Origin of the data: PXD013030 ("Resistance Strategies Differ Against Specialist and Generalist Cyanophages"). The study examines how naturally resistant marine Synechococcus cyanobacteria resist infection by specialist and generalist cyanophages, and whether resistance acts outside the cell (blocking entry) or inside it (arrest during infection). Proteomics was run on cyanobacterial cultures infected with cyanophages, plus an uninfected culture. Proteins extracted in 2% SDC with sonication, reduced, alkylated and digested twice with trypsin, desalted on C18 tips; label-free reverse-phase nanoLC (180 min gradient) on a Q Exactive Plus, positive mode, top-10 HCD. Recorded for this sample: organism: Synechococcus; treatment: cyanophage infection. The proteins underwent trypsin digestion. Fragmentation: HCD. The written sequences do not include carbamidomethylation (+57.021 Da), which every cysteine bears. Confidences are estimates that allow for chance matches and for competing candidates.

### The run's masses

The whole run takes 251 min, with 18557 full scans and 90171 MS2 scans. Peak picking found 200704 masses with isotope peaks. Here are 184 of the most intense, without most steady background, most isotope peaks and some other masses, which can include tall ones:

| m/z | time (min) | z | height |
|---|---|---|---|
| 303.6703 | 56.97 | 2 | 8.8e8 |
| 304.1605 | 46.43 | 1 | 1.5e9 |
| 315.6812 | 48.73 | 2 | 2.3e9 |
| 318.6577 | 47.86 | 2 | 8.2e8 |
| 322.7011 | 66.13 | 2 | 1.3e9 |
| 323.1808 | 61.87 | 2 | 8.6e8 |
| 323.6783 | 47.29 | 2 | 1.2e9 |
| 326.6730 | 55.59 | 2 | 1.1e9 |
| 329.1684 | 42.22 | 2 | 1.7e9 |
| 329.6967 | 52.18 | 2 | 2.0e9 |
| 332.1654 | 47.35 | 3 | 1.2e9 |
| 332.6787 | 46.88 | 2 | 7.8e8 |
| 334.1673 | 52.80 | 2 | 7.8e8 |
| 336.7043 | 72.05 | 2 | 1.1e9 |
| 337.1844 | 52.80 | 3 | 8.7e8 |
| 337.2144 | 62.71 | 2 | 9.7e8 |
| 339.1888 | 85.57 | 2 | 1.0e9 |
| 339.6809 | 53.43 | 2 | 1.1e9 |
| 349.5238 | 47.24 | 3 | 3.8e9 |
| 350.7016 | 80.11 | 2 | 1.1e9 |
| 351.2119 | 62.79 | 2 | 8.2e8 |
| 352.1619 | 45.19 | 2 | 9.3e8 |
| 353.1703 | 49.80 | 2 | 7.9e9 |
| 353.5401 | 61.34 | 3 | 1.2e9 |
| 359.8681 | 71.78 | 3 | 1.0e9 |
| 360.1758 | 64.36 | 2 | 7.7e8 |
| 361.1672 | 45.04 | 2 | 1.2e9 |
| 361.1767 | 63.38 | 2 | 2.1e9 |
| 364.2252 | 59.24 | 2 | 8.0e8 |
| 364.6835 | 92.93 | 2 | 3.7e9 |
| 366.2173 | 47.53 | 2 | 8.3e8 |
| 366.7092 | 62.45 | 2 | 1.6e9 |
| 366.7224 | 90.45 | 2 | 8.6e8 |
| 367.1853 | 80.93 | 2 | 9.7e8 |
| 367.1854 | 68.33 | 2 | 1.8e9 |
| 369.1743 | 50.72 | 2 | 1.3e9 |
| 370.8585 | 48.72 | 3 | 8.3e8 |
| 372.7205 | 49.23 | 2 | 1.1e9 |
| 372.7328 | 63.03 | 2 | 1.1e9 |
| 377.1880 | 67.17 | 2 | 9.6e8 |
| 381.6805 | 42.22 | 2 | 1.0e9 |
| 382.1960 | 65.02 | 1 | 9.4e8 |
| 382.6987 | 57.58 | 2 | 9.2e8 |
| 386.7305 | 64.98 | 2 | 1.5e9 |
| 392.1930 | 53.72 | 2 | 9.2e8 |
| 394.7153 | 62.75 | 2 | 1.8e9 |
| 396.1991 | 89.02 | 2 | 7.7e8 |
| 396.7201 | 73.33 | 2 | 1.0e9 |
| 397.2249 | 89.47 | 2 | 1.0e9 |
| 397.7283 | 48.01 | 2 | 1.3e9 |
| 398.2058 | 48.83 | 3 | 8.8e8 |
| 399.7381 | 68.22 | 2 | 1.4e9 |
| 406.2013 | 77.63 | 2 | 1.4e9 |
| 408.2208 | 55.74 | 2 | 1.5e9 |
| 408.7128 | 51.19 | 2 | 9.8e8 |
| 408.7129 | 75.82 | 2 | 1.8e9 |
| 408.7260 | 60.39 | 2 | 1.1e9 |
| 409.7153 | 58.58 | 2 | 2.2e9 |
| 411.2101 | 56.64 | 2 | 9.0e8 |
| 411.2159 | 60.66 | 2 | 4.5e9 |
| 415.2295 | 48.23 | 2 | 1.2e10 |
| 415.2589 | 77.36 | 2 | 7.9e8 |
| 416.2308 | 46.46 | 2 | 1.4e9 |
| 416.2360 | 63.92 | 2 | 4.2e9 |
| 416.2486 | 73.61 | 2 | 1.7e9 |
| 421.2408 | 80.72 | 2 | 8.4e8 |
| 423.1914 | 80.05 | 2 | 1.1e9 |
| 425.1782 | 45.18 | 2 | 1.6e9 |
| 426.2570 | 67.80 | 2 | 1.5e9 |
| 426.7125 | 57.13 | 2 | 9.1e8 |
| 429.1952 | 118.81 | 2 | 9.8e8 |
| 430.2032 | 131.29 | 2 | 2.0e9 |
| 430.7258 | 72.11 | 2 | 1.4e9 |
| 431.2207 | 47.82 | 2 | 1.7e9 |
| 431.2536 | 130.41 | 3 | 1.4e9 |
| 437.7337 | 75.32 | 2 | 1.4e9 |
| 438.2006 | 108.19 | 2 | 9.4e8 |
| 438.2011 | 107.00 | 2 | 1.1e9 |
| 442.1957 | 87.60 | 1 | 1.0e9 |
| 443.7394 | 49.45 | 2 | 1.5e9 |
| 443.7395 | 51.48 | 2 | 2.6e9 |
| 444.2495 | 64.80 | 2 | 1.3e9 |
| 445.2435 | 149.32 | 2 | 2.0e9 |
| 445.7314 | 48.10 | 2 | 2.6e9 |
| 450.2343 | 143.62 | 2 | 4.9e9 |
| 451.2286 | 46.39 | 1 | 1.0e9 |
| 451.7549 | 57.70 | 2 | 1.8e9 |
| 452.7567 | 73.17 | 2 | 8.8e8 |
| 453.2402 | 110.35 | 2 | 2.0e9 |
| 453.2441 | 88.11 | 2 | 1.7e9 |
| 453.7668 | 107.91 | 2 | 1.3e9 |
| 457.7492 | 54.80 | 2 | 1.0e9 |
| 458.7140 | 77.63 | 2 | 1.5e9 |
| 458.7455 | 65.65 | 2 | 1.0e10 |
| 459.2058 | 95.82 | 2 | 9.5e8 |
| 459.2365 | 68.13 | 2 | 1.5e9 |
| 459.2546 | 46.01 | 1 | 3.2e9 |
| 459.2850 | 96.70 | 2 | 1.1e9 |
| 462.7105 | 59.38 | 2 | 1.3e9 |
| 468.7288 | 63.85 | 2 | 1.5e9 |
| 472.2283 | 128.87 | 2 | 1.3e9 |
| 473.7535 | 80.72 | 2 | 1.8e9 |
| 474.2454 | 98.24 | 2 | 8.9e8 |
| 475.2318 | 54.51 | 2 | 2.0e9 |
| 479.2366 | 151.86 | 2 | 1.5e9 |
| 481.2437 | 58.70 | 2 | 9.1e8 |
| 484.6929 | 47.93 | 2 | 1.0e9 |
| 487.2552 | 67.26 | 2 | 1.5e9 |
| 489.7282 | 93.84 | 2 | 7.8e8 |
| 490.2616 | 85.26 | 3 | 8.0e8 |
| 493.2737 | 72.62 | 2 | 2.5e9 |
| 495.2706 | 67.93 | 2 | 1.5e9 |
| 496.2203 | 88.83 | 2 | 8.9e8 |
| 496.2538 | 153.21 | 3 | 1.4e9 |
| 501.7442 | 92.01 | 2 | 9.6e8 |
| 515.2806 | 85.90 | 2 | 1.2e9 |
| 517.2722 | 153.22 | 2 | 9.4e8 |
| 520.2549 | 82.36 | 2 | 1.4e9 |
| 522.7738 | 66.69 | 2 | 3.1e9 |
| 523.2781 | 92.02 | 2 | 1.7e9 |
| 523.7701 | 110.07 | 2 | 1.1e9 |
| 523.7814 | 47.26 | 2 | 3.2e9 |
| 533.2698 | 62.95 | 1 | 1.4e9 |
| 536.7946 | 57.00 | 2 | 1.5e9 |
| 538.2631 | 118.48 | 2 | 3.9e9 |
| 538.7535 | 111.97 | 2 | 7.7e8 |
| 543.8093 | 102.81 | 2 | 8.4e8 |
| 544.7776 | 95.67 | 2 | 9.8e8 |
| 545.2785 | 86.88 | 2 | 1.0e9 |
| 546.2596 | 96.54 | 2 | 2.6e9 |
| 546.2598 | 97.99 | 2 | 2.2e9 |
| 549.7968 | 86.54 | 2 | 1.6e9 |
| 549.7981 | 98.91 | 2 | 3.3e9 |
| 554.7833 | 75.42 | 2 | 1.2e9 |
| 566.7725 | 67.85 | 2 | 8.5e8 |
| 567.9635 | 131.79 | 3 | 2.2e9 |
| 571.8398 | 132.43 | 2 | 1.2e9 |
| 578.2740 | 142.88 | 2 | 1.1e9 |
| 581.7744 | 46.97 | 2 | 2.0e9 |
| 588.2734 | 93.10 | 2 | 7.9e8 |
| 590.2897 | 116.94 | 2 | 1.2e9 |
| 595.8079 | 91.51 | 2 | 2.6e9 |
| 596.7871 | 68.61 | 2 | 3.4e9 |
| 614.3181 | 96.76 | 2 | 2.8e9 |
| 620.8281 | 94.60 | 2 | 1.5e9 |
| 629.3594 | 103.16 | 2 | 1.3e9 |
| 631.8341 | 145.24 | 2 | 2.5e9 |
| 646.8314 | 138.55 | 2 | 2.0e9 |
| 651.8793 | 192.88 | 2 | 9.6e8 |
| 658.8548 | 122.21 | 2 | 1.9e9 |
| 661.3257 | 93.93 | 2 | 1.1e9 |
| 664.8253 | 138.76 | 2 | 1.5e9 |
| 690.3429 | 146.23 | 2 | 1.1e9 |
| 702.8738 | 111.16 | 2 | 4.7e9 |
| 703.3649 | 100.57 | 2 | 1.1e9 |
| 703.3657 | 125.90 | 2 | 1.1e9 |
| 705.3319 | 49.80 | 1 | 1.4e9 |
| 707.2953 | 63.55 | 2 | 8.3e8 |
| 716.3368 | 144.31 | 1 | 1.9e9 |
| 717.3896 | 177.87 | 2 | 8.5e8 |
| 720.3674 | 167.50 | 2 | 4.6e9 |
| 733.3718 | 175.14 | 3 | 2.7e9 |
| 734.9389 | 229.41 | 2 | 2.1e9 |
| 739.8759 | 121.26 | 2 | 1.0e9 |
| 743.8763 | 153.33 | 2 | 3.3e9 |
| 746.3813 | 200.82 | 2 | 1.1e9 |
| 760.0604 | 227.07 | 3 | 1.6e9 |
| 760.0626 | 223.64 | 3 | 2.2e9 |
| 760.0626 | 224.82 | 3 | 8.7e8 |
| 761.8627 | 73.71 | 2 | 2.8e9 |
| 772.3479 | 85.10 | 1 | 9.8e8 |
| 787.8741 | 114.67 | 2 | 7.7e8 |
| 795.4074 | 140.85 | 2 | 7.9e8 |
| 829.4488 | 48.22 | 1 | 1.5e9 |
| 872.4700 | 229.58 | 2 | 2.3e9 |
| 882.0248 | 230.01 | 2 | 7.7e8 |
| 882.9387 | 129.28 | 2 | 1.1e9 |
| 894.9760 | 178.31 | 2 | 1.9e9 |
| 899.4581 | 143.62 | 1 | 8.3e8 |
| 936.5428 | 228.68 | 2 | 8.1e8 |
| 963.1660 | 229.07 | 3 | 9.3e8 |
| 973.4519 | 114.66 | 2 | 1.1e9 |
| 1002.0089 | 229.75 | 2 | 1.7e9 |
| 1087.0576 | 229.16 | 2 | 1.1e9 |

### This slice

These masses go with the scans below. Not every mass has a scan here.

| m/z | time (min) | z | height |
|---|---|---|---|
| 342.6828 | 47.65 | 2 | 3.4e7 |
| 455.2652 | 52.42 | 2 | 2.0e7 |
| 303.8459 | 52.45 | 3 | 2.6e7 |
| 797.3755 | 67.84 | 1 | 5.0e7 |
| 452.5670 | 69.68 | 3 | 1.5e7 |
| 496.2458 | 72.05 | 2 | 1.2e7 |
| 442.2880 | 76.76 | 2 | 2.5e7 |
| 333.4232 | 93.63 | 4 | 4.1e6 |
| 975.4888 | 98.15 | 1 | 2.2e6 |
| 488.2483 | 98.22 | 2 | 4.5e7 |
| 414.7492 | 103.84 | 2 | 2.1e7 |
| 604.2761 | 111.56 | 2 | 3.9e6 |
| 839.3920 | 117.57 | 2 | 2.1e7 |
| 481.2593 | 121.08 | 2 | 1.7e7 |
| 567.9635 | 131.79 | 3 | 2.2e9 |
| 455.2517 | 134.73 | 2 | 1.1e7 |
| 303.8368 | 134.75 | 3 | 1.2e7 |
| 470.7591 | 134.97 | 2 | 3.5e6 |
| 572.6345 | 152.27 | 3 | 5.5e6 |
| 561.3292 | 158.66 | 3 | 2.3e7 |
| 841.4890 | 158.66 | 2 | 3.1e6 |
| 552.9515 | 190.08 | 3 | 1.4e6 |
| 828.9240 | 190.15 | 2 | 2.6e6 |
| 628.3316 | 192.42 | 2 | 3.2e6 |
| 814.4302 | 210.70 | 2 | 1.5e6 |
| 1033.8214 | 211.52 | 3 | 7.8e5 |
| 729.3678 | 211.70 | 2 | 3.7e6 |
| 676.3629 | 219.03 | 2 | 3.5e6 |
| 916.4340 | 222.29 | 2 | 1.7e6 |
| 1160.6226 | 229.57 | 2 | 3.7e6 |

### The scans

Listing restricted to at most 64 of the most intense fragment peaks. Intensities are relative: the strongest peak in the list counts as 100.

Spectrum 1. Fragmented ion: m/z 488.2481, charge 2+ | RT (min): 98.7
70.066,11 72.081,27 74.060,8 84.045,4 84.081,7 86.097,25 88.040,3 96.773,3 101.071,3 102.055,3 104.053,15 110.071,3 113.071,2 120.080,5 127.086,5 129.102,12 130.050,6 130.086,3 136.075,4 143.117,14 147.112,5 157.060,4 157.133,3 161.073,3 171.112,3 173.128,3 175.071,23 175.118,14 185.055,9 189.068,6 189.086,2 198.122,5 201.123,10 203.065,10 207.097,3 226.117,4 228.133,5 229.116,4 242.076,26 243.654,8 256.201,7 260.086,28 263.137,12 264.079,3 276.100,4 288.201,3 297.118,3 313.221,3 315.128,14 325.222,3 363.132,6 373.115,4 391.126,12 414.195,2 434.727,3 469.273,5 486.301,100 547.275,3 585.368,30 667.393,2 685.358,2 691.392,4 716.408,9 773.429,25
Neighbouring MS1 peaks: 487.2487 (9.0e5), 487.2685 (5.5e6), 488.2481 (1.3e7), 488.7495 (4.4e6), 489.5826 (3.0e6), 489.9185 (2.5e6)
Ions assigned:
- 175.118: y1
- 486.301: y4
- 243.654: y4 2+
- 585.368: y5
- 716.408: y6
- 773.429: y7
- 203.065: b2
- 260.086: b3
- 391.126: b4
- 469.273: y4-NH3
- 185.055: b2-H2O
- 242.076: b3-H2O
- 373.115: b4-H2O
- 88.040: a1
- 175.071: a2
- 363.132: a4
- 161.073: internal GM-CO
- 189.068: internal GM
- 276.100: internal SGM
- 70.066: P immonium
- 72.081: V immonium
- 74.060: T immonium
- 86.097: L/I immonium
- 104.053: M immonium
Ranking:
1) DSGMVPITR - 0.99

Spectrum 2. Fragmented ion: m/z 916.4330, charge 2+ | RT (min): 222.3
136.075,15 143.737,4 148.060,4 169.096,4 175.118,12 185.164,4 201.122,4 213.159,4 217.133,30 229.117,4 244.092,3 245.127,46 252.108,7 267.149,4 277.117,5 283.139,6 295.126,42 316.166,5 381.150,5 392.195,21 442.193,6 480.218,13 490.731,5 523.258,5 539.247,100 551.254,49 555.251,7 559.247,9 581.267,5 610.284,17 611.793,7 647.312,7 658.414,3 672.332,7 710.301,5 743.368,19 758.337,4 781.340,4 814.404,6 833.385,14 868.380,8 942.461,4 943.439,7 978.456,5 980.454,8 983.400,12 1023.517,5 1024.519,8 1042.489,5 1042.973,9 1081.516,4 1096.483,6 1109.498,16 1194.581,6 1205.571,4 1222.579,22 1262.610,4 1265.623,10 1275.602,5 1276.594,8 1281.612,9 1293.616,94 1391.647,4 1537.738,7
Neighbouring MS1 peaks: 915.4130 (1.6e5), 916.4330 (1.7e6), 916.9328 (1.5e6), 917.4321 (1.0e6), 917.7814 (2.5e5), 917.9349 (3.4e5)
Ions assigned:
- 148.060: y1
- 295.126: y2
- 442.193: y3
- 539.247: y4
- 610.284: y5
- 1281.612: y11
- 252.108: b2
- 381.150: b3
- 480.218: b4
- 551.254: b5
- 833.385: b8
- 980.454: b9
- 490.731: b9 2+
- 1109.498: b10
- 555.251: b10 2+
- 1222.579: b11
- 611.793: b11 2+
- 1293.616: b12
- 647.312: b12 2+
- 1537.738: b14
- 277.117: y2-H2O
- 1275.602: b12-H2O
- 1276.594: b12-NH3
- 523.258: a5
- 1194.581: a11
- 1265.623: a12
- 169.096: internal AP
- 201.122: internal EV-CO
- 217.133: internal PF-CO
- 229.117: internal EV
- 244.092: internal NE
- 245.127: internal PF
- 283.139: internal PGQ
- 316.166: internal APF
- 392.195: internal PFF
- 559.247: internal PGQFE
- 672.332: internal PGQFEI
Ranking:
1) HNEVAPGQFEIAPFFE - 0.99

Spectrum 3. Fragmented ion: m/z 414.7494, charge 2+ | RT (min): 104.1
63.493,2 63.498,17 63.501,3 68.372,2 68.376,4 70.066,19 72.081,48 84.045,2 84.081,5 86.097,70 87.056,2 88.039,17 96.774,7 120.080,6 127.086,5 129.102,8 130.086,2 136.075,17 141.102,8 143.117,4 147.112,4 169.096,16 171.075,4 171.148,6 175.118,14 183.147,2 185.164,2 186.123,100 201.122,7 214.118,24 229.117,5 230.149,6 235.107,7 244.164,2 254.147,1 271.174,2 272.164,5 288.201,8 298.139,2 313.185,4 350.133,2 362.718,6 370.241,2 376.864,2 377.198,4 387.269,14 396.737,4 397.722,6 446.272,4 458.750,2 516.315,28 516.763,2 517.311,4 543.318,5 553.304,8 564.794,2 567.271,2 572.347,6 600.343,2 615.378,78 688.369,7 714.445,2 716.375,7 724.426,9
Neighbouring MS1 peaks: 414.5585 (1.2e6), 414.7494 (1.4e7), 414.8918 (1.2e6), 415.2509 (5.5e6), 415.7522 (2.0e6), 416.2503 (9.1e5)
Ions assigned:
- 175.118: y1
- 288.201: y2
- 387.269: y3
- 516.315: y4
- 615.378: y5
- 714.445: y6
- 214.118: b2
- 313.185: b3
- 271.174: y2-NH3
- 370.241: y3-NH3
- 87.056: a1
- 186.123: a2
- 201.122: internal VE-CO
- 229.117: internal VE
- 72.081: V immonium
- 84.045: E-H2O immonium
- 86.097: L/I immonium
Ranking:
1) NVVEVLR - 0.99

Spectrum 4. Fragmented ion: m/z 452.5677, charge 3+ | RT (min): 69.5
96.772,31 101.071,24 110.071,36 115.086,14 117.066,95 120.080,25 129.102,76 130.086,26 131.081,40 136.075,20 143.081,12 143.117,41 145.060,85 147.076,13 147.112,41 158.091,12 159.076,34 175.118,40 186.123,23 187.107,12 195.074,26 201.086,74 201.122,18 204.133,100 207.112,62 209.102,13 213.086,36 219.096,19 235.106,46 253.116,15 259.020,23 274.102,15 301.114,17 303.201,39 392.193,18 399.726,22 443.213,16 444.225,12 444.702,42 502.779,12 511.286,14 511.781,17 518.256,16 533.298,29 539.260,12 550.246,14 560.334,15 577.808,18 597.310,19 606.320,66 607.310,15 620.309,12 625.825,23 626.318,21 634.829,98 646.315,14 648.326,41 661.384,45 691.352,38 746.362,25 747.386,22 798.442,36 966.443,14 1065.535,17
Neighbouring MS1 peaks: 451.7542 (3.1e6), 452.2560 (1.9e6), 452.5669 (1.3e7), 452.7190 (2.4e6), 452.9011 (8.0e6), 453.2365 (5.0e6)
Ions assigned:
- 147.112: y1
- 204.133: y2
- 303.201: y3
- 560.334: y6
- 661.384: y7
- 798.442: y8
- 399.726: y8 2+
- 577.808: y11 2+
- 606.320: y12 2+
- 634.829: y13 2+
- 145.060: b2
- 129.102: y1-H2O
- 130.086: y1-NH3
- 186.123: y2-H2O
- 187.107: y2-NH3
- 511.286: y10-H2O 2+
- 511.781: y10-NH3 2+
- 597.310: y12-H2O 2+
- 625.825: y13-H2O 2+
- 626.318: y13-NH3 2+
- 117.066: a2
- 131.081: internal TG-CO
- 159.076: internal TG
- 201.122: internal TV
- 301.114: internal GDQ
- 101.071: Q immonium
- 110.071: H immonium
Ranking:
1) SGGDQLHTGTVVGK - 0.99

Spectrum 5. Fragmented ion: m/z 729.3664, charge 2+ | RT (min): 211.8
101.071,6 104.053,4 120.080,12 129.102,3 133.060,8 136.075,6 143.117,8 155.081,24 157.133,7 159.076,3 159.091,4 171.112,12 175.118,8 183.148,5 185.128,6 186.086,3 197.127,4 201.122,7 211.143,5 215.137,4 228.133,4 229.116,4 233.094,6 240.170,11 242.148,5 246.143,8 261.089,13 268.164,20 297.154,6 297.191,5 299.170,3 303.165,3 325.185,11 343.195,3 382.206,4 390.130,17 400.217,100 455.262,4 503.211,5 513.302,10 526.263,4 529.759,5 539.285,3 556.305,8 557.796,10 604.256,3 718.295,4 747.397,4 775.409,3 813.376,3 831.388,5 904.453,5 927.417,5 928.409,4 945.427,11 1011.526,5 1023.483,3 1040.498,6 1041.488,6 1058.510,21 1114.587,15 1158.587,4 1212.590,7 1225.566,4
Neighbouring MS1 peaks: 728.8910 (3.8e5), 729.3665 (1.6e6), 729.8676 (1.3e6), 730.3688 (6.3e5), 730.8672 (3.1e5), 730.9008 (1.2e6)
Ions assigned:
- 133.060: y2
- 246.143: y3
- 303.165: y4
- 400.217: y5
- 513.302: y6
- 261.089: b2
- 390.130: b3
- 503.211: b4
- 604.256: b5
- 718.295: b7
- 831.388: b8
- 945.427: b9
- 1058.510: b10
- 1212.590: b12
- 228.133: y3-H2O
- 813.376: b8-H2O
- 927.417: b9-H2O
- 928.409: b9-NH3
- 1040.498: b10-H2O
- 1041.488: b10-NH3
- 233.094: a2
- 143.117: internal GL-CO
- 155.081: internal PG
- 159.076: internal TG
- 171.112: internal GL
- 183.148: internal LP-CO
- 197.127: internal LT-H2O
- 211.143: internal LP
- 215.137: internal LT
- 268.164: internal LPG
- 325.185: internal NLP
- 382.206: internal NLPG
- 104.053: M immonium
Ranking:
1) MEELTGGLNLPGLGG - 0.99

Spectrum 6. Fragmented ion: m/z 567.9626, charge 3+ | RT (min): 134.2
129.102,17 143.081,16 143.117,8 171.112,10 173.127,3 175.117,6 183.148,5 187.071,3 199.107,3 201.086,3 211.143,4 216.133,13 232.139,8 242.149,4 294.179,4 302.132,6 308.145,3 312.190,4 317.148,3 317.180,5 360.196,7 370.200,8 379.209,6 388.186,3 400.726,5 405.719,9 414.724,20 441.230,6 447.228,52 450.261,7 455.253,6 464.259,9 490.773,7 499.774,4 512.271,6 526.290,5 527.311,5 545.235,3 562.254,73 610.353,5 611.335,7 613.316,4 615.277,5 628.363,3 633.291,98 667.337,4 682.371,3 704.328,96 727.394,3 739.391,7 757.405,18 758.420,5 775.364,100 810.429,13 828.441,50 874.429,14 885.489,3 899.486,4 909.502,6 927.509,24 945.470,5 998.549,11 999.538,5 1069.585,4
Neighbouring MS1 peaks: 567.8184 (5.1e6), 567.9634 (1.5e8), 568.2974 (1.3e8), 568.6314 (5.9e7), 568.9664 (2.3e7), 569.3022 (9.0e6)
Ions assigned:
- 175.117: y1
- 232.139: y2
- 360.196: y3
- 447.228: y4
- 562.254: y5
- 633.291: y6
- 317.148: y6 2+
- 704.328: y7
- 775.364: y8
- 388.186: y8 2+
- 874.429: y9
- 945.470: y10
- 216.133: b2
- 317.180: b3
- 527.311: b5
- 628.363: b6
- 757.405: b7
- 379.209: b7 2+
- 828.441: b8
- 414.724: b8 2+
- 927.509: b9
- 464.259: b9 2+
- 998.549: b10
- 499.774: b10 2+
- 1069.585: b11
- 615.277: y6-H2O
- 308.145: y6-H2O 2+
- 199.107: b2-NH3
- 610.353: b6-H2O
- 611.335: b6-NH3
- 739.391: b7-H2O
- 370.200: b7-H2O 2+
- 810.429: b8-H2O
- 405.719: b8-H2O 2+
- 909.502: b9-H2O
- 455.253: b9-H2O 2+
- 490.773: b10-H2O 2+
- 526.290: b11-H2O 2+
- 143.081: internal AA
- 143.117: internal AV-CO
- 171.112: internal AV
- 183.148: internal PL-CO
- 187.071: internal AD
- 201.086: internal EA
- 211.143: internal PL
- 242.149: internal AVA
- 294.179: internal TPL-H2O
- 302.132: internal TEA
- 312.190: internal TPL
- 441.230: internal PLTE
- 512.271: internal PLTEA
Ranking:
1) SKTPLTEAVAAADSQGR - 0.99

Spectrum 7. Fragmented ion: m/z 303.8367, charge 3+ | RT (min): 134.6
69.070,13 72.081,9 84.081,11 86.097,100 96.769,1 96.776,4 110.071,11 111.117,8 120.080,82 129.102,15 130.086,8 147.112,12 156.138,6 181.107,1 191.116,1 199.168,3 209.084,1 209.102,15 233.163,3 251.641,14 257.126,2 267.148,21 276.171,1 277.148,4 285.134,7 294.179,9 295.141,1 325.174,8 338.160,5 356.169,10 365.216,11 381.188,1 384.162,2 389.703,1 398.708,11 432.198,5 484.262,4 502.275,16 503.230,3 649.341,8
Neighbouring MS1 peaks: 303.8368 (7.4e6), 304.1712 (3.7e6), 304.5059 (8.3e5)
Ions assigned:
- 147.112: y1
- 294.179: y2
- 365.216: y3
- 502.275: y4
- 251.641: y4 2+
- 649.341: y5
- 325.174: y5 2+
- 398.708: y6 2+
- 129.102: y1-H2O
- 130.086: y1-NH3
- 276.171: y2-H2O
- 484.262: y4-H2O
- 233.163: a2
- 181.107: internal HA-CO
- 209.102: internal HA
- 267.148: internal FF-CO
- 285.134: internal FH
- 295.141: internal FF
- 356.169: internal FHA
- 432.198: internal FFH
- 84.081: K-NH3 immonium
- 86.097: L/I immonium
- 110.071: H immonium
- 120.080: F immonium
Ranking:
1) IFFHAFK - 0.99

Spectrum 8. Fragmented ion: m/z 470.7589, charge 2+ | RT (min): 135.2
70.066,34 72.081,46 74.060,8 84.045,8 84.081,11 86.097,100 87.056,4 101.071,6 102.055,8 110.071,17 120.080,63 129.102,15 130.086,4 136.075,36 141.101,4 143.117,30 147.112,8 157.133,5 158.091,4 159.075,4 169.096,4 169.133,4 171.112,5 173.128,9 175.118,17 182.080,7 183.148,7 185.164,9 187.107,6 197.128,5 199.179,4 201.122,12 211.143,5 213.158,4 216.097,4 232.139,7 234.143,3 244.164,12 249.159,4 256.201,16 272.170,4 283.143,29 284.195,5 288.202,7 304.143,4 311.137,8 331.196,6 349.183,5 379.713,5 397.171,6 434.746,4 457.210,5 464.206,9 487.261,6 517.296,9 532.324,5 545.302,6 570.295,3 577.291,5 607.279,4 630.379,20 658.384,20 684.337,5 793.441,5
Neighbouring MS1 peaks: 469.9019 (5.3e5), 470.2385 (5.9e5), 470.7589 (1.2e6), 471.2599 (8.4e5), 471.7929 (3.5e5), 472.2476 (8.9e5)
Ions assigned:
- 147.112: y1
- 244.164: y2
- 331.196: y3
- 517.296: y5
- 630.379: y6
- 793.441: y7
- 311.137: b2
- 129.102: y1-H2O
- 130.086: y1-NH3
- 283.143: a2
- 169.096: internal SV-H2O
- 173.128: internal LS-CO
- 187.107: internal SV
- 201.122: internal LS
- 70.066: P immonium
- 72.081: V immonium
- 84.081: K-NH3 immonium
- 86.097: L/I immonium
- 120.080: F immonium
- 136.075: Y immonium
Ranking:
1) FYLSVSPK - 0.85

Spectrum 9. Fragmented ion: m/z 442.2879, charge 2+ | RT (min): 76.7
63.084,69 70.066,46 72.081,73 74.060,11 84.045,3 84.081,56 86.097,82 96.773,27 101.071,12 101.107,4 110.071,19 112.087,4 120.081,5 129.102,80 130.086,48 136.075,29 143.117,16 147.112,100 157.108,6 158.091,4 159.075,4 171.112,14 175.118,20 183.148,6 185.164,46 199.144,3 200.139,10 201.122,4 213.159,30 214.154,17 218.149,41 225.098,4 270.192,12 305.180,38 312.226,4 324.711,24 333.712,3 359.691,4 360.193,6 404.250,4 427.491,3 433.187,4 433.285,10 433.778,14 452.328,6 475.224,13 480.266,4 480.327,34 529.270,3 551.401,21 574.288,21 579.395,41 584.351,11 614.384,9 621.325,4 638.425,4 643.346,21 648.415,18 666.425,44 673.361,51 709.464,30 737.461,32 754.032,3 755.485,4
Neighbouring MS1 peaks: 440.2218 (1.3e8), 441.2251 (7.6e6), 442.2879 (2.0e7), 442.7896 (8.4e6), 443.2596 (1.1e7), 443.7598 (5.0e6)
Ions assigned:
- 147.112: y1
- 218.149: y2
- 305.180: y3
- 404.250: y4
- 614.384: y6
- 270.192: b2
- 480.327: b4
- 579.395: b5
- 666.425: b6
- 333.712: b6 2+
- 737.461: b7
- 129.102: y1-H2O
- 130.086: y1-NH3
- 200.139: y2-H2O
- 201.122: y2-NH3
- 709.464: y7-H2O
- 648.415: b6-H2O
- 324.711: b6-H2O 2+
- 452.328: a4
- 551.401: a5
- 433.285: parent-H2O 2+
- 433.778: parent-NH3 2+
- 159.075: internal SA
- 185.164: internal IV-CO
- 213.159: internal IV
- 70.066: P immonium
- 72.081: V immonium
- 84.081: K-NH3 immonium
- 86.097: L/I immonium
- 101.107: K immonium
- 112.087: R-NH3 immonium
Ranking:
1) RLPIVSAK - 0.50
2) RIPIVSAK - 0.50

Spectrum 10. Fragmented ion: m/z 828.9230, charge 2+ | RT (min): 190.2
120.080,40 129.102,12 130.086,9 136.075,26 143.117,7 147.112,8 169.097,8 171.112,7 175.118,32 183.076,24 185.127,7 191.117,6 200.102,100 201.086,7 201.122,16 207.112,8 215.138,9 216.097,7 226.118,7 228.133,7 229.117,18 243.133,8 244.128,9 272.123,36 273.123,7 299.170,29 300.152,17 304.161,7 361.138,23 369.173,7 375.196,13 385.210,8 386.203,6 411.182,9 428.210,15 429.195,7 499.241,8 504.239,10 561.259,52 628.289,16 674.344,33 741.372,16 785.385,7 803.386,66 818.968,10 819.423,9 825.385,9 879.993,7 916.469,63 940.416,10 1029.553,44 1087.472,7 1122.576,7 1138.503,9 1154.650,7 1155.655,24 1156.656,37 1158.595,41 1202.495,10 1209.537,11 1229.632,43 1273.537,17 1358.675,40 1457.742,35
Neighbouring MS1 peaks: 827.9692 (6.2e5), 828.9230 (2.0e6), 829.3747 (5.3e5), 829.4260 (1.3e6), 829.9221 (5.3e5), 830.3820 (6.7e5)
Ions assigned:
- 175.118: y1
- 304.161: y2
- 375.196: y3
- 504.239: y4
- 561.259: y5
- 674.344: y6
- 803.386: y7
- 916.469: y8
- 1029.553: y9
- 1158.595: y10
- 1229.632: y11
- 1358.675: y12
- 1457.742: y13
- 200.102: b2
- 299.170: b3
- 428.210: b4
- 628.289: b6
- 741.372: b7
- 183.076: b2-NH3
- 411.182: b4-NH3
- 143.117: internal LG-CO
- 171.112: internal LG
- 201.086: internal EA
- 201.122: internal VE-CO
- 215.138: internal EL-CO
- 228.133: internal QV
- 229.117: internal VE
- 243.133: internal EL
- 300.152: internal VEA
- 429.195: internal VEAE
Ranking:
1) AQVEAELIELGEAER - 0.99

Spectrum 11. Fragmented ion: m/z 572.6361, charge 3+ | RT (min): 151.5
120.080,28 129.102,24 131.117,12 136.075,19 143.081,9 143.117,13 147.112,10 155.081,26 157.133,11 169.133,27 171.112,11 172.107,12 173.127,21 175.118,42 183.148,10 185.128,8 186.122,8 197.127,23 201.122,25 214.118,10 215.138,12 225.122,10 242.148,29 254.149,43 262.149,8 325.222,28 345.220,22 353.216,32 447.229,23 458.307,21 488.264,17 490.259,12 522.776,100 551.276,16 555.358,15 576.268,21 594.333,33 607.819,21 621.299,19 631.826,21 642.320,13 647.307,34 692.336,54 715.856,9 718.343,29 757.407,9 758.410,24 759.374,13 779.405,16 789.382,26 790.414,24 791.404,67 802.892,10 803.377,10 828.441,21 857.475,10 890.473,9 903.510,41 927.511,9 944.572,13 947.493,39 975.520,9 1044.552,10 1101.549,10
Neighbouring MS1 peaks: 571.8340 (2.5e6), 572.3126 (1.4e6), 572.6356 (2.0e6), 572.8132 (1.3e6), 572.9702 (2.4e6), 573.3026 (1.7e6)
Ions assigned: -
Ranking: unidentified

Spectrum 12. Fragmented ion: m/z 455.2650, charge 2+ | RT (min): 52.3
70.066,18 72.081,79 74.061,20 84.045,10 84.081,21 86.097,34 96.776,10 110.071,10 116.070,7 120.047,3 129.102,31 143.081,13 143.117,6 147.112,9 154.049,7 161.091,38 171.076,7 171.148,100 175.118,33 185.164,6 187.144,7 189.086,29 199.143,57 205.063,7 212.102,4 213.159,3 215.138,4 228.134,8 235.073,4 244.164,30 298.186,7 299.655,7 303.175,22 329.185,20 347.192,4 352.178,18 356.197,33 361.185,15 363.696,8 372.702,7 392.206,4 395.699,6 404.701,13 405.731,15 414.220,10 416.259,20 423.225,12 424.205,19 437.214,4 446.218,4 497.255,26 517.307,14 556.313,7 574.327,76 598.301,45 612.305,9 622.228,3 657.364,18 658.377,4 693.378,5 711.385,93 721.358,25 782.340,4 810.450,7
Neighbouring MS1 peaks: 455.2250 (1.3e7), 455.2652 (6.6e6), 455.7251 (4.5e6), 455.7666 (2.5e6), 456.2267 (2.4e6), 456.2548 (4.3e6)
Ions assigned:
- 175.118: y1
- 497.255: y4
- 598.301: y5
- 299.655: y5 2+
- 711.385: y6
- 356.197: y6 2+
- 810.450: y7
- 405.731: y7 2+
- 199.143: b2
- 693.378: y6-H2O
- 347.192: y6-H2O 2+
- 171.148: a2
- 185.164: internal VL-CO
- 187.144: internal LT-CO
- 213.159: internal VL
- 215.138: internal LT
- 72.081: V immonium
- 74.061: T immonium
- 84.045: Q-NH3 immonium
- 86.097: L/I immonium
- 110.071: H immonium
Ranking:
1) VVLTGQHR - 0.95
Likely also present: TSM[Oxidation]GTLGAR/2 at m/z 455.23, with b2 189.086, y3 303.175, y4 416.259, y5 517.307, y6 574.327, y7 721.358

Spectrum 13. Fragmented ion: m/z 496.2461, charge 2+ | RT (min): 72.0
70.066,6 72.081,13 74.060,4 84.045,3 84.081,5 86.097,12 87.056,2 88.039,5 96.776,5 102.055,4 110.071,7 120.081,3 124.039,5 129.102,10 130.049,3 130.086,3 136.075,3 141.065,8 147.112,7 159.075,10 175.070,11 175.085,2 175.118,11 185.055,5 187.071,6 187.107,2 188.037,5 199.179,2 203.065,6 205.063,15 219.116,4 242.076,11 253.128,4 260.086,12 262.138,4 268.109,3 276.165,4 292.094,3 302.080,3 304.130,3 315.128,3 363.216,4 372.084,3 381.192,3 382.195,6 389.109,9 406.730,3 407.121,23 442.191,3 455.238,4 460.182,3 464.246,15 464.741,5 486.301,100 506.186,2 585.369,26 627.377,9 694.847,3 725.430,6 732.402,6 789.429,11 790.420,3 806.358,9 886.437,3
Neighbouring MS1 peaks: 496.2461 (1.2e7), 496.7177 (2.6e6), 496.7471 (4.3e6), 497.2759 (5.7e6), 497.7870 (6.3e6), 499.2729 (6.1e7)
Against scan 1, this peptide measures about 16.00 Da heavier. Recurring here: that scan's b2, b3, y1, y4 and y5. Moved by the same mass: scan 1's b4 to 407.121, y6 to 732.402, y7 to 789.429.
Ions assigned:
- 175.118: y1
- 276.165: y2
- 486.301: y4
- 585.369: y5
- 732.402: y6
- 789.429: y7
- 203.065: b2
- 260.086: b3
- 407.121: b4
- 506.186: b5
- 725.430: y7-CH4SO
- 185.055: b2-H2O
- 242.076: b3-H2O
- 389.109: b4-H2O
- 442.191: b5-CH4SO
- 88.039: a1
- 175.070: a2
- 464.246: parent-CH4SO 2+
- 205.063: internal GM[Oxidation]
- 292.094: internal SGM[Oxidation]
- 304.130: internal GM[Oxidation]V
- 70.066: P immonium
- 72.081: V immonium
- 74.060: T immonium
- 86.097: L/I immonium
Ranking:
1) DSGM[Oxidation]VPITR - 0.99

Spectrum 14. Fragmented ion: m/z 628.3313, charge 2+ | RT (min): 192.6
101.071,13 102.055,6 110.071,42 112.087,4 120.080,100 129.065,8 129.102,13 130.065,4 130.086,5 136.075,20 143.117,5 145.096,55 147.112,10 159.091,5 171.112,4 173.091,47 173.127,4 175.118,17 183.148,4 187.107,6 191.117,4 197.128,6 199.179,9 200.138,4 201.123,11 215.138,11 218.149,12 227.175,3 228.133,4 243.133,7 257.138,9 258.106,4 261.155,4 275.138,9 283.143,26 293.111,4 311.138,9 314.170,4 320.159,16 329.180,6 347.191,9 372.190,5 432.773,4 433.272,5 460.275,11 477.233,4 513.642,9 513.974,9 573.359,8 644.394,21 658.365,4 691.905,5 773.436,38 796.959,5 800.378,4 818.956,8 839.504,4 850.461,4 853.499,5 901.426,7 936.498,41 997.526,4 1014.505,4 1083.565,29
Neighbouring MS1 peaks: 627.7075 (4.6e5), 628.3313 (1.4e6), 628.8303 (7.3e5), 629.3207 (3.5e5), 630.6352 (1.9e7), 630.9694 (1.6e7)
Ions assigned:
- 147.112: y1
- 218.149: y2
- 347.191: y3
- 460.275: y4
- 573.359: y5
- 644.394: y6
- 773.436: y7
- 936.498: y8
- 1083.565: y9
- 173.091: b2
- 320.159: b3
- 129.102: y1-H2O
- 130.086: y1-NH3
- 200.138: y2-H2O
- 201.123: y2-NH3
- 329.180: y3-H2O
- 145.096: a2
- 199.179: internal LL-CO
- 215.138: internal LE-CO
- 227.175: internal LL
- 243.133: internal LE
- 283.143: internal FY-CO
- 293.111: internal YE
- 311.138: internal FY
- 314.170: internal EAL
- 477.233: internal YEAL
- 102.055: E immonium
- 120.080: F immonium
- 136.075: Y immonium
Ranking:
1) TAFYEALLEAK - 0.99

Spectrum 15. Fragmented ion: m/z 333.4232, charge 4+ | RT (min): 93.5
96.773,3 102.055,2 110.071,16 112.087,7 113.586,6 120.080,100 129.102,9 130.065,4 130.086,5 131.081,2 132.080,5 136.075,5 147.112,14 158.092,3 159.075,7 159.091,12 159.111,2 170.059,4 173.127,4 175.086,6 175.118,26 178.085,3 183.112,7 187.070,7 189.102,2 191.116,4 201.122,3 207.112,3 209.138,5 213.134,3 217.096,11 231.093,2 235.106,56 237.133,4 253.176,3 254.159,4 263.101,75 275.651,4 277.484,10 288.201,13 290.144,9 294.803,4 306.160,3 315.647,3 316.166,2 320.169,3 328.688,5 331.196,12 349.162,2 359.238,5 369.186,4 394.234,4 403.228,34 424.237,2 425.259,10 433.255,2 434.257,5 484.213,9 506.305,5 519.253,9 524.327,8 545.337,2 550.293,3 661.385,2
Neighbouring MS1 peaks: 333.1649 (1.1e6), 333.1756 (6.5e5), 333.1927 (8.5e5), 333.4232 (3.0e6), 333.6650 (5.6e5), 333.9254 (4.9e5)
Ions assigned:
- 175.118: y1
- 288.201: y2
- 425.259: y3
- 213.134: y3 2+
- 524.327: y4
- 661.385: y5
- 331.196: y5 2+
- 424.237: y6 2+
- 254.159: b2
- 369.186: b3
- 484.213: b4
- 158.092: y1-NH3
- 237.133: b2-NH3
- 110.071: H immonium
- 112.087: R-NH3 immonium
- 159.091: W immonium
Ranking:
1) RPDDWHVHLR - 0.99

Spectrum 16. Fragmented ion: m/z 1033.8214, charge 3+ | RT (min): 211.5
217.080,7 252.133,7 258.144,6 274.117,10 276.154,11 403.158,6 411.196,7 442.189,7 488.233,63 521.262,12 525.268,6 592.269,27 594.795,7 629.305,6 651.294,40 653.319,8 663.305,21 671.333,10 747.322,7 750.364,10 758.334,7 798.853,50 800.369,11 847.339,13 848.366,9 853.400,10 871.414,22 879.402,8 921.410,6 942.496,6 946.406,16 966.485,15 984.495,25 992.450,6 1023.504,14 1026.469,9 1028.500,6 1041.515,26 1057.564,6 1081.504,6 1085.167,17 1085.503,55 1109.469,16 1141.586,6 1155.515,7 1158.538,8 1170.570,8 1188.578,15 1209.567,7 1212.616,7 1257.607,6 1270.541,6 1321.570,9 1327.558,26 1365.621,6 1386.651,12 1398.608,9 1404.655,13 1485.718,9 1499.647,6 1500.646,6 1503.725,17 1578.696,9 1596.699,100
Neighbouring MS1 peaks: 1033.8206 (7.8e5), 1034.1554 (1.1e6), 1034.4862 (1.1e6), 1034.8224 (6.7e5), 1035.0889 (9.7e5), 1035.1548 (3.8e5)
Ions assigned:
- 276.154: y2
- 488.233: y4
- 651.294: y5
- 750.364: y6
- 879.402: y7
- 1026.469: y8
- 1155.515: y9
- 1270.541: y10
- 1327.558: y11
- 1398.608: y12
- 1499.647: y13
- 1596.699: y14
- 798.853: y14 2+
- 442.189: b5
- 258.144: y2-H2O
- 1578.696: y14-H2O
- 1500.646: y13 M+1
Ranking:
1) EAGPSGAVEALGFSEVPTAGDEFEVYPDEK isolated at M+2 - 0.90

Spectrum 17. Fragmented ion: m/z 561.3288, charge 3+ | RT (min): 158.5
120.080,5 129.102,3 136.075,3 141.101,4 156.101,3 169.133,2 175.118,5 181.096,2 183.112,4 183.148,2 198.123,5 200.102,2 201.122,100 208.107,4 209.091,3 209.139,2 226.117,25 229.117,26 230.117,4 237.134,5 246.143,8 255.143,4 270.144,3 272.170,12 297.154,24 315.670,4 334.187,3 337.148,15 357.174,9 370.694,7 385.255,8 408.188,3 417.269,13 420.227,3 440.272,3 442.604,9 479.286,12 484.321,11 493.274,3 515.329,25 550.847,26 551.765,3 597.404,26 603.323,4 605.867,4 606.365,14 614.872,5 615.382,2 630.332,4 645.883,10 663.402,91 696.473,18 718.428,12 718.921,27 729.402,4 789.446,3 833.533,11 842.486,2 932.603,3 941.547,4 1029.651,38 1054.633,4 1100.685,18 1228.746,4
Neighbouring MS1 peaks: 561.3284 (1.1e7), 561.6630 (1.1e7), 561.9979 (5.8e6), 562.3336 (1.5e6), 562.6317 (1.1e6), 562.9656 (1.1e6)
Ions assigned:
- 175.118: y1
- 272.170: y2
- 385.255: y3
- 484.321: y4
- 597.404: y5
- 696.473: y6
- 833.533: y7
- 417.269: y7 2+
- 932.603: y8
- 1029.651: y9
- 515.329: y9 2+
- 1100.685: y10
- 550.847: y10 2+
- 1228.746: y11
- 614.872: y11 2+
- 663.402: y12 2+
- 442.604: y12 3+
- 229.117: b2
- 357.174: b3
- 255.143: y2-NH3
- 606.365: y11-NH3 2+
- 718.921: y13-NH3 2+
- 201.122: a2
- 198.123: internal QP-CO
- 200.102: internal QA
- 209.139: internal VH-CO
- 226.117: internal QP
- 237.134: internal VH
- 297.154: internal PQA
- 334.187: internal PVH
- 493.274: internal PQAPV
- 630.332: internal PQAPVH
Ranking:
1) DIQPQAPVHVLVIPR - 0.99

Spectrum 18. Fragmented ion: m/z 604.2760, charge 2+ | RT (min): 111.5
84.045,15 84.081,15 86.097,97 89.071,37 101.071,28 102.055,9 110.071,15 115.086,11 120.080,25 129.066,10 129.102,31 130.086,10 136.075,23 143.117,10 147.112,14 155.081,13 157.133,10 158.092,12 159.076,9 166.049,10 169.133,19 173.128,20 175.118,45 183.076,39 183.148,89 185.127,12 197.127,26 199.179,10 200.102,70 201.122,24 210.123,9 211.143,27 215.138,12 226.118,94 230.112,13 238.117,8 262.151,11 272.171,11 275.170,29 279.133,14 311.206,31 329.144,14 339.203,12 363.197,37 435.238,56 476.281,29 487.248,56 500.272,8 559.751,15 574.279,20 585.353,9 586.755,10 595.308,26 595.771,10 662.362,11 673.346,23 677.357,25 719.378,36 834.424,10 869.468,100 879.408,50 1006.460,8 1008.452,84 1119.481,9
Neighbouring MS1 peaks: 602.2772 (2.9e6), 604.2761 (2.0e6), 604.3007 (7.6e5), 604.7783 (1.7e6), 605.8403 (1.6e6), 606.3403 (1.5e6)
Ions assigned:
- 175.118: y1
- 262.151: y2
- 363.197: y3
- 476.281: y4
- 662.362: y5
- 719.378: y6
- 879.408: y7
- 1008.452: y8
- 200.102: b2
- 329.144: b3
- 158.092: y1-NH3
- 1119.481: y9-NH3
- 559.751: y9-H2O 2+
- 183.076: b2-NH3
- 84.045: E-H2O immonium
- 86.097: L/I immonium
- 101.071: Q immonium
- 102.055: E immonium
Ranking:
1) AQECGWITSR - 0.99

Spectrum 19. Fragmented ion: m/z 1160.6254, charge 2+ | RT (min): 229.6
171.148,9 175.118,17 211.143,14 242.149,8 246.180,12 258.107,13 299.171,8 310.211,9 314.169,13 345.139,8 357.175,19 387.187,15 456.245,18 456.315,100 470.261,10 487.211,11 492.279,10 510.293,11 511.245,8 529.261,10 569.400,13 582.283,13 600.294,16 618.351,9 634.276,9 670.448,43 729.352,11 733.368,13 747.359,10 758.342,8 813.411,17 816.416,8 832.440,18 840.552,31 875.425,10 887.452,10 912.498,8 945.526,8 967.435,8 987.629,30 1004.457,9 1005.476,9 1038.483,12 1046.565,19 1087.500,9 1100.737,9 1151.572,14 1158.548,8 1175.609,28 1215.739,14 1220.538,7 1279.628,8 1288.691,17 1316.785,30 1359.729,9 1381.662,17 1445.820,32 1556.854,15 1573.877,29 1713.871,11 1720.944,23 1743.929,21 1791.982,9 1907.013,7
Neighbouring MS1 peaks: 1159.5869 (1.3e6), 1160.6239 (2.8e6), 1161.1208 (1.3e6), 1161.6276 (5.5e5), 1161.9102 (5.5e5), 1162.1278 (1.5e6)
Ions assigned:
- 246.180: y2
- 456.315: y4
- 569.400: y5
- 670.448: y6
- 840.552: y8
- 987.629: y9
- 1215.739: y11
- 1316.785: y12
- 1445.820: y13
- 1573.877: y14
- 1720.944: y15
- 1791.982: y16
- 1907.013: y17
- 529.261: b6
- 600.294: b7
- 747.359: b8
- 875.425: b9
- 1004.457: b10
- 1220.538: b12
- 1556.854: y14-NH3
- 511.245: b6-H2O
- 582.283: b7-H2O
- 729.352: b8-H2O
- 1087.500: b11-H2O
- 211.143: internal LP
- 242.149: internal AIG
- 258.107: internal QE
- 310.211: internal PIV
- 345.139: internal GTDA
- 387.187: internal IGTD
Ranking:
1) AAIGTDAFQETDIFGITLPIVK - 0.99

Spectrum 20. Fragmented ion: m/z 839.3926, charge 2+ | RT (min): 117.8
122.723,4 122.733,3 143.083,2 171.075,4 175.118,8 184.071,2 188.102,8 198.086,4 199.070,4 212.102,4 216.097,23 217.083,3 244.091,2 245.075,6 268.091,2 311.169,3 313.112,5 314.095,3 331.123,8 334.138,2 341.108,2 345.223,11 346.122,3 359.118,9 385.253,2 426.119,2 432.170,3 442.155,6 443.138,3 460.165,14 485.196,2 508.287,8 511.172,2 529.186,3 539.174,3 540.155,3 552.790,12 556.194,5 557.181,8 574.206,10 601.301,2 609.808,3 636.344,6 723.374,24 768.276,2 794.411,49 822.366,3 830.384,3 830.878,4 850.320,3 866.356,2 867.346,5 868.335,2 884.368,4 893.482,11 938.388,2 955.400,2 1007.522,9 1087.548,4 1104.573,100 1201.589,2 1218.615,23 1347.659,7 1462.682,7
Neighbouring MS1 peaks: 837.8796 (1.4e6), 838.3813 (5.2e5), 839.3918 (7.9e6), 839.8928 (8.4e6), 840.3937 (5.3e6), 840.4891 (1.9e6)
Ions assigned:
- 175.118: y1
- 345.223: y3
- 508.287: y4
- 636.344: y5
- 723.374: y6
- 794.411: y7
- 893.482: y8
- 1007.522: y9
- 1104.573: y10
- 552.790: y10 2+
- 1218.615: y11
- 609.808: y11 2+
- 1347.659: y12
- 1462.682: y13
- 216.097: b2
- 331.123: b3
- 460.165: b4
- 574.206: b5
- 884.368: b8
- 955.400: b9
- 1087.548: y10-NH3
- 1201.589: y11-NH3
- 601.301: y11-NH3 2+
- 198.086: b2-H2O
- 199.070: b2-NH3
- 313.112: b3-H2O
- 314.095: b3-NH3
- 442.155: b4-H2O
- 443.138: b4-NH3
- 556.194: b5-H2O
- 557.181: b5-NH3
- 768.276: b7-NH3
- 866.356: b8-H2O
- 867.346: b8-NH3
- 938.388: b9-NH3
- 188.102: a2
- 432.170: a4
- 830.384: parent-H2O 2+
- 830.878: parent-NH3 2+
- 212.102: internal NP
- 244.091: internal EN
- 245.075: internal DE
- 311.169: internal PNV
- 341.108: internal DEN-H2O
- 346.122: internal TDE
- 359.118: internal DEN
Ranking:
1) NTDENPNVASQYGIR - 0.99

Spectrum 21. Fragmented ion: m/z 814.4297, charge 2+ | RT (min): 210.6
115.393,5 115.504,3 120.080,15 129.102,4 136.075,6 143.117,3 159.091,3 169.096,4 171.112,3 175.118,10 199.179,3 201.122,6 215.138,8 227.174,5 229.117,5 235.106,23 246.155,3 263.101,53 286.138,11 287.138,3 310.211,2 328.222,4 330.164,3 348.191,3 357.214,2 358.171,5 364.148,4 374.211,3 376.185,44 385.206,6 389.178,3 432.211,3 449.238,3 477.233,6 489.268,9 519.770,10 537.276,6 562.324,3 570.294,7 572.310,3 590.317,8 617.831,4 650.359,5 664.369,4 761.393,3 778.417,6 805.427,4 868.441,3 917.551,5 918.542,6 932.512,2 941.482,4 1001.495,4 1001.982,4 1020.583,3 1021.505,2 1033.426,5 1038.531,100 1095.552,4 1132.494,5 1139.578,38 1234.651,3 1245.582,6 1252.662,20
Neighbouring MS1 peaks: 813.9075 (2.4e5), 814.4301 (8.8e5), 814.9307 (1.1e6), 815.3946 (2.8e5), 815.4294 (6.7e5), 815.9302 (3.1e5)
Ions assigned:
- 175.118: y1
- 246.155: y2
- 374.211: y3
- 537.276: y4
- 650.359: y5
- 778.417: y6
- 941.482: y7
- 1038.531: y8
- 519.770: y8 2+
- 1139.578: y9
- 570.294: y9 2+
- 1252.662: y10
- 263.101: b2
- 376.185: b3
- 489.268: b4
- 590.317: b5
- 761.393: y6-NH3
- 1021.505: y8-NH3
- 1234.651: y10-H2O
- 617.831: y10-H2O 2+
- 358.171: b3-H2O
- 572.310: b5-H2O
- 235.106: a2
- 348.191: a3
- 562.324: a5
- 199.179: internal IL-CO
- 215.138: internal LT
- 227.174: internal IL
- 310.211: internal ILT-H2O
- 328.222: internal ILT
- 389.178: internal PYQ
- 120.080: F immonium
- 136.075: Y immonium
Ranking:
1) DFILTPYQLYQAR - 0.90

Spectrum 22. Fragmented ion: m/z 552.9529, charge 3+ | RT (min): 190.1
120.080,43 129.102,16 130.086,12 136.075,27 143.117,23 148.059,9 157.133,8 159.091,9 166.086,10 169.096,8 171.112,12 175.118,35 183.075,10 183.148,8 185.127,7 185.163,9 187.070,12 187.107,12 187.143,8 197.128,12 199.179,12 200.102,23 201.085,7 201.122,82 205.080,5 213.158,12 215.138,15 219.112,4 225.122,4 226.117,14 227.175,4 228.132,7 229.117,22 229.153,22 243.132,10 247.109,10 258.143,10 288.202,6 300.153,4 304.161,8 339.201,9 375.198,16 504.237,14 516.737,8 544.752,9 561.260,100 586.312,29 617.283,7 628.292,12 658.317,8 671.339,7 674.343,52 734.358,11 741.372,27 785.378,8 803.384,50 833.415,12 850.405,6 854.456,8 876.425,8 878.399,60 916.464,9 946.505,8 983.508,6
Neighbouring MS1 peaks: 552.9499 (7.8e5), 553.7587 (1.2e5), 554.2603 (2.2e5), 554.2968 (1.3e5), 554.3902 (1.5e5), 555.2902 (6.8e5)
The same neutral mass as scan 10, in a different charge state and at about the same time. Shared peaks include that scan's y1, y2, y3, y4, y5, y6, y7 and y8.
Ions assigned:
- 175.118: y1
- 304.161: y2
- 375.198: y3
- 504.237: y4
- 561.260: y5
- 674.343: y6
- 803.384: y7
- 916.464: y8
- 200.102: b2
- 628.292: b6
- 741.372: b7
- 854.456: b8
- 983.508: b9
- 785.378: y7-H2O
- 183.075: b2-NH3
- 300.153: internal VEA
Ranking:
1) AQVEAELIELGEAER - 0.99

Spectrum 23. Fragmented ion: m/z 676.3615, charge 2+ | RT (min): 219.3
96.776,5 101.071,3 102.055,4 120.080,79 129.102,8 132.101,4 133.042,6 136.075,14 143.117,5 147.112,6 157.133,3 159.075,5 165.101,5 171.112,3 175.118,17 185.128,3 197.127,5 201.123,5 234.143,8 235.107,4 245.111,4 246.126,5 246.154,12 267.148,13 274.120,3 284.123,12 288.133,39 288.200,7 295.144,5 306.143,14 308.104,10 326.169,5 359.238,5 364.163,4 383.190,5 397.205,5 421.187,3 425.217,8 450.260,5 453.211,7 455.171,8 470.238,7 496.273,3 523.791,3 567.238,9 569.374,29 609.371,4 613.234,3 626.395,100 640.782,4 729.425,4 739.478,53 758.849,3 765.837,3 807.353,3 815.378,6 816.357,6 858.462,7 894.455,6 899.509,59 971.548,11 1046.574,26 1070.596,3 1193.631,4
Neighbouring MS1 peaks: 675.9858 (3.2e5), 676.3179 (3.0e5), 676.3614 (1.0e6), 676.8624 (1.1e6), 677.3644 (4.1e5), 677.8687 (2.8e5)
Ions assigned:
- 175.118: y1
- 246.154: y2
- 359.238: y3
- 569.374: y5
- 626.395: y6
- 739.478: y7
- 899.509: y8
- 450.260: y8 2+
- 1046.574: y9
- 523.791: y9 2+
- 159.075: b2
- 306.143: b3
- 453.211: b4
- 613.234: b5
- 609.371: y6-NH3
- 288.133: b3-H2O
- 425.217: a4
- 143.117: internal IG-CO
- 157.133: internal LA-CO
- 171.112: internal IG
- 185.128: internal LA
- 235.107: internal SF
- 246.126: internal CI-CO
- 267.148: internal FF-CO
- 274.120: internal CI
- 295.144: internal FF
- 308.104: internal FC
- 421.187: internal FCI
- 455.171: internal FFC
- 120.080: F immonium
- 133.042: C(cam) immonium
Ranking:
1) ASFFCIGPLLAR - 0.99

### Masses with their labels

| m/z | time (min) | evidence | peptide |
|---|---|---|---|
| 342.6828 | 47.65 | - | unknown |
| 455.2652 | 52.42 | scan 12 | VVLTGQHR |
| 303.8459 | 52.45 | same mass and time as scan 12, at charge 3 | VVLTGQHR |
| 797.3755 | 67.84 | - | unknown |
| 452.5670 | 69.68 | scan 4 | SGGDQLHTGTVVGK |
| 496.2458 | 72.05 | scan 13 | DSGM[Oxidation]VPITR |
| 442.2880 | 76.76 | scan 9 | RLPIVSAK (I or L uncertain) |
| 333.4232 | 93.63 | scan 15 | RPDDWHVHLR |
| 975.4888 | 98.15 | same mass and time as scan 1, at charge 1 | DSGMVPITR |
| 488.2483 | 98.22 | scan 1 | DSGMVPITR |
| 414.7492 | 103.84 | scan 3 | NVVEVLR |
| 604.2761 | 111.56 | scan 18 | AQECGWITSR |
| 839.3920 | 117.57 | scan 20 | NTDENPNVASQYGIR |
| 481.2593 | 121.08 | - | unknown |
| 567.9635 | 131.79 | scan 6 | SKTPLTEAVAAADSQGR |
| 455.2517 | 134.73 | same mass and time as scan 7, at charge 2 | IFFHAFK |
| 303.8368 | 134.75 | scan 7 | IFFHAFK |
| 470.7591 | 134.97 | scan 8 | FYLSVSPK |
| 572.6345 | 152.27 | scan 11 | unknown |
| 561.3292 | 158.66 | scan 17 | DIQPQAPVHVLVIPR |
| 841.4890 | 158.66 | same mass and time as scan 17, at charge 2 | DIQPQAPVHVLVIPR |
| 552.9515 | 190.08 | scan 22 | AQVEAELIELGEAER |
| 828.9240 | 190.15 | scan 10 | AQVEAELIELGEAER |
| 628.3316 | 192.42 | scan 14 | TAFYEALLEAK |
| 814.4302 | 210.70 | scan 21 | DFILTPYQLYQAR |
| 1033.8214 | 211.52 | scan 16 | EAGPSGAVEALGFSEVPTAGDEFEVYPDEK isolated at M+2 |
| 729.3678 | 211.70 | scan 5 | MEELTGGLNLPGLGG |
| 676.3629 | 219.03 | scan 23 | ASFFCIGPLLAR |
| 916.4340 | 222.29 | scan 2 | HNEVAPGQFEIAPFFE |
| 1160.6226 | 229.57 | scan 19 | AAIGTDAFQETDIFGITLPIVK |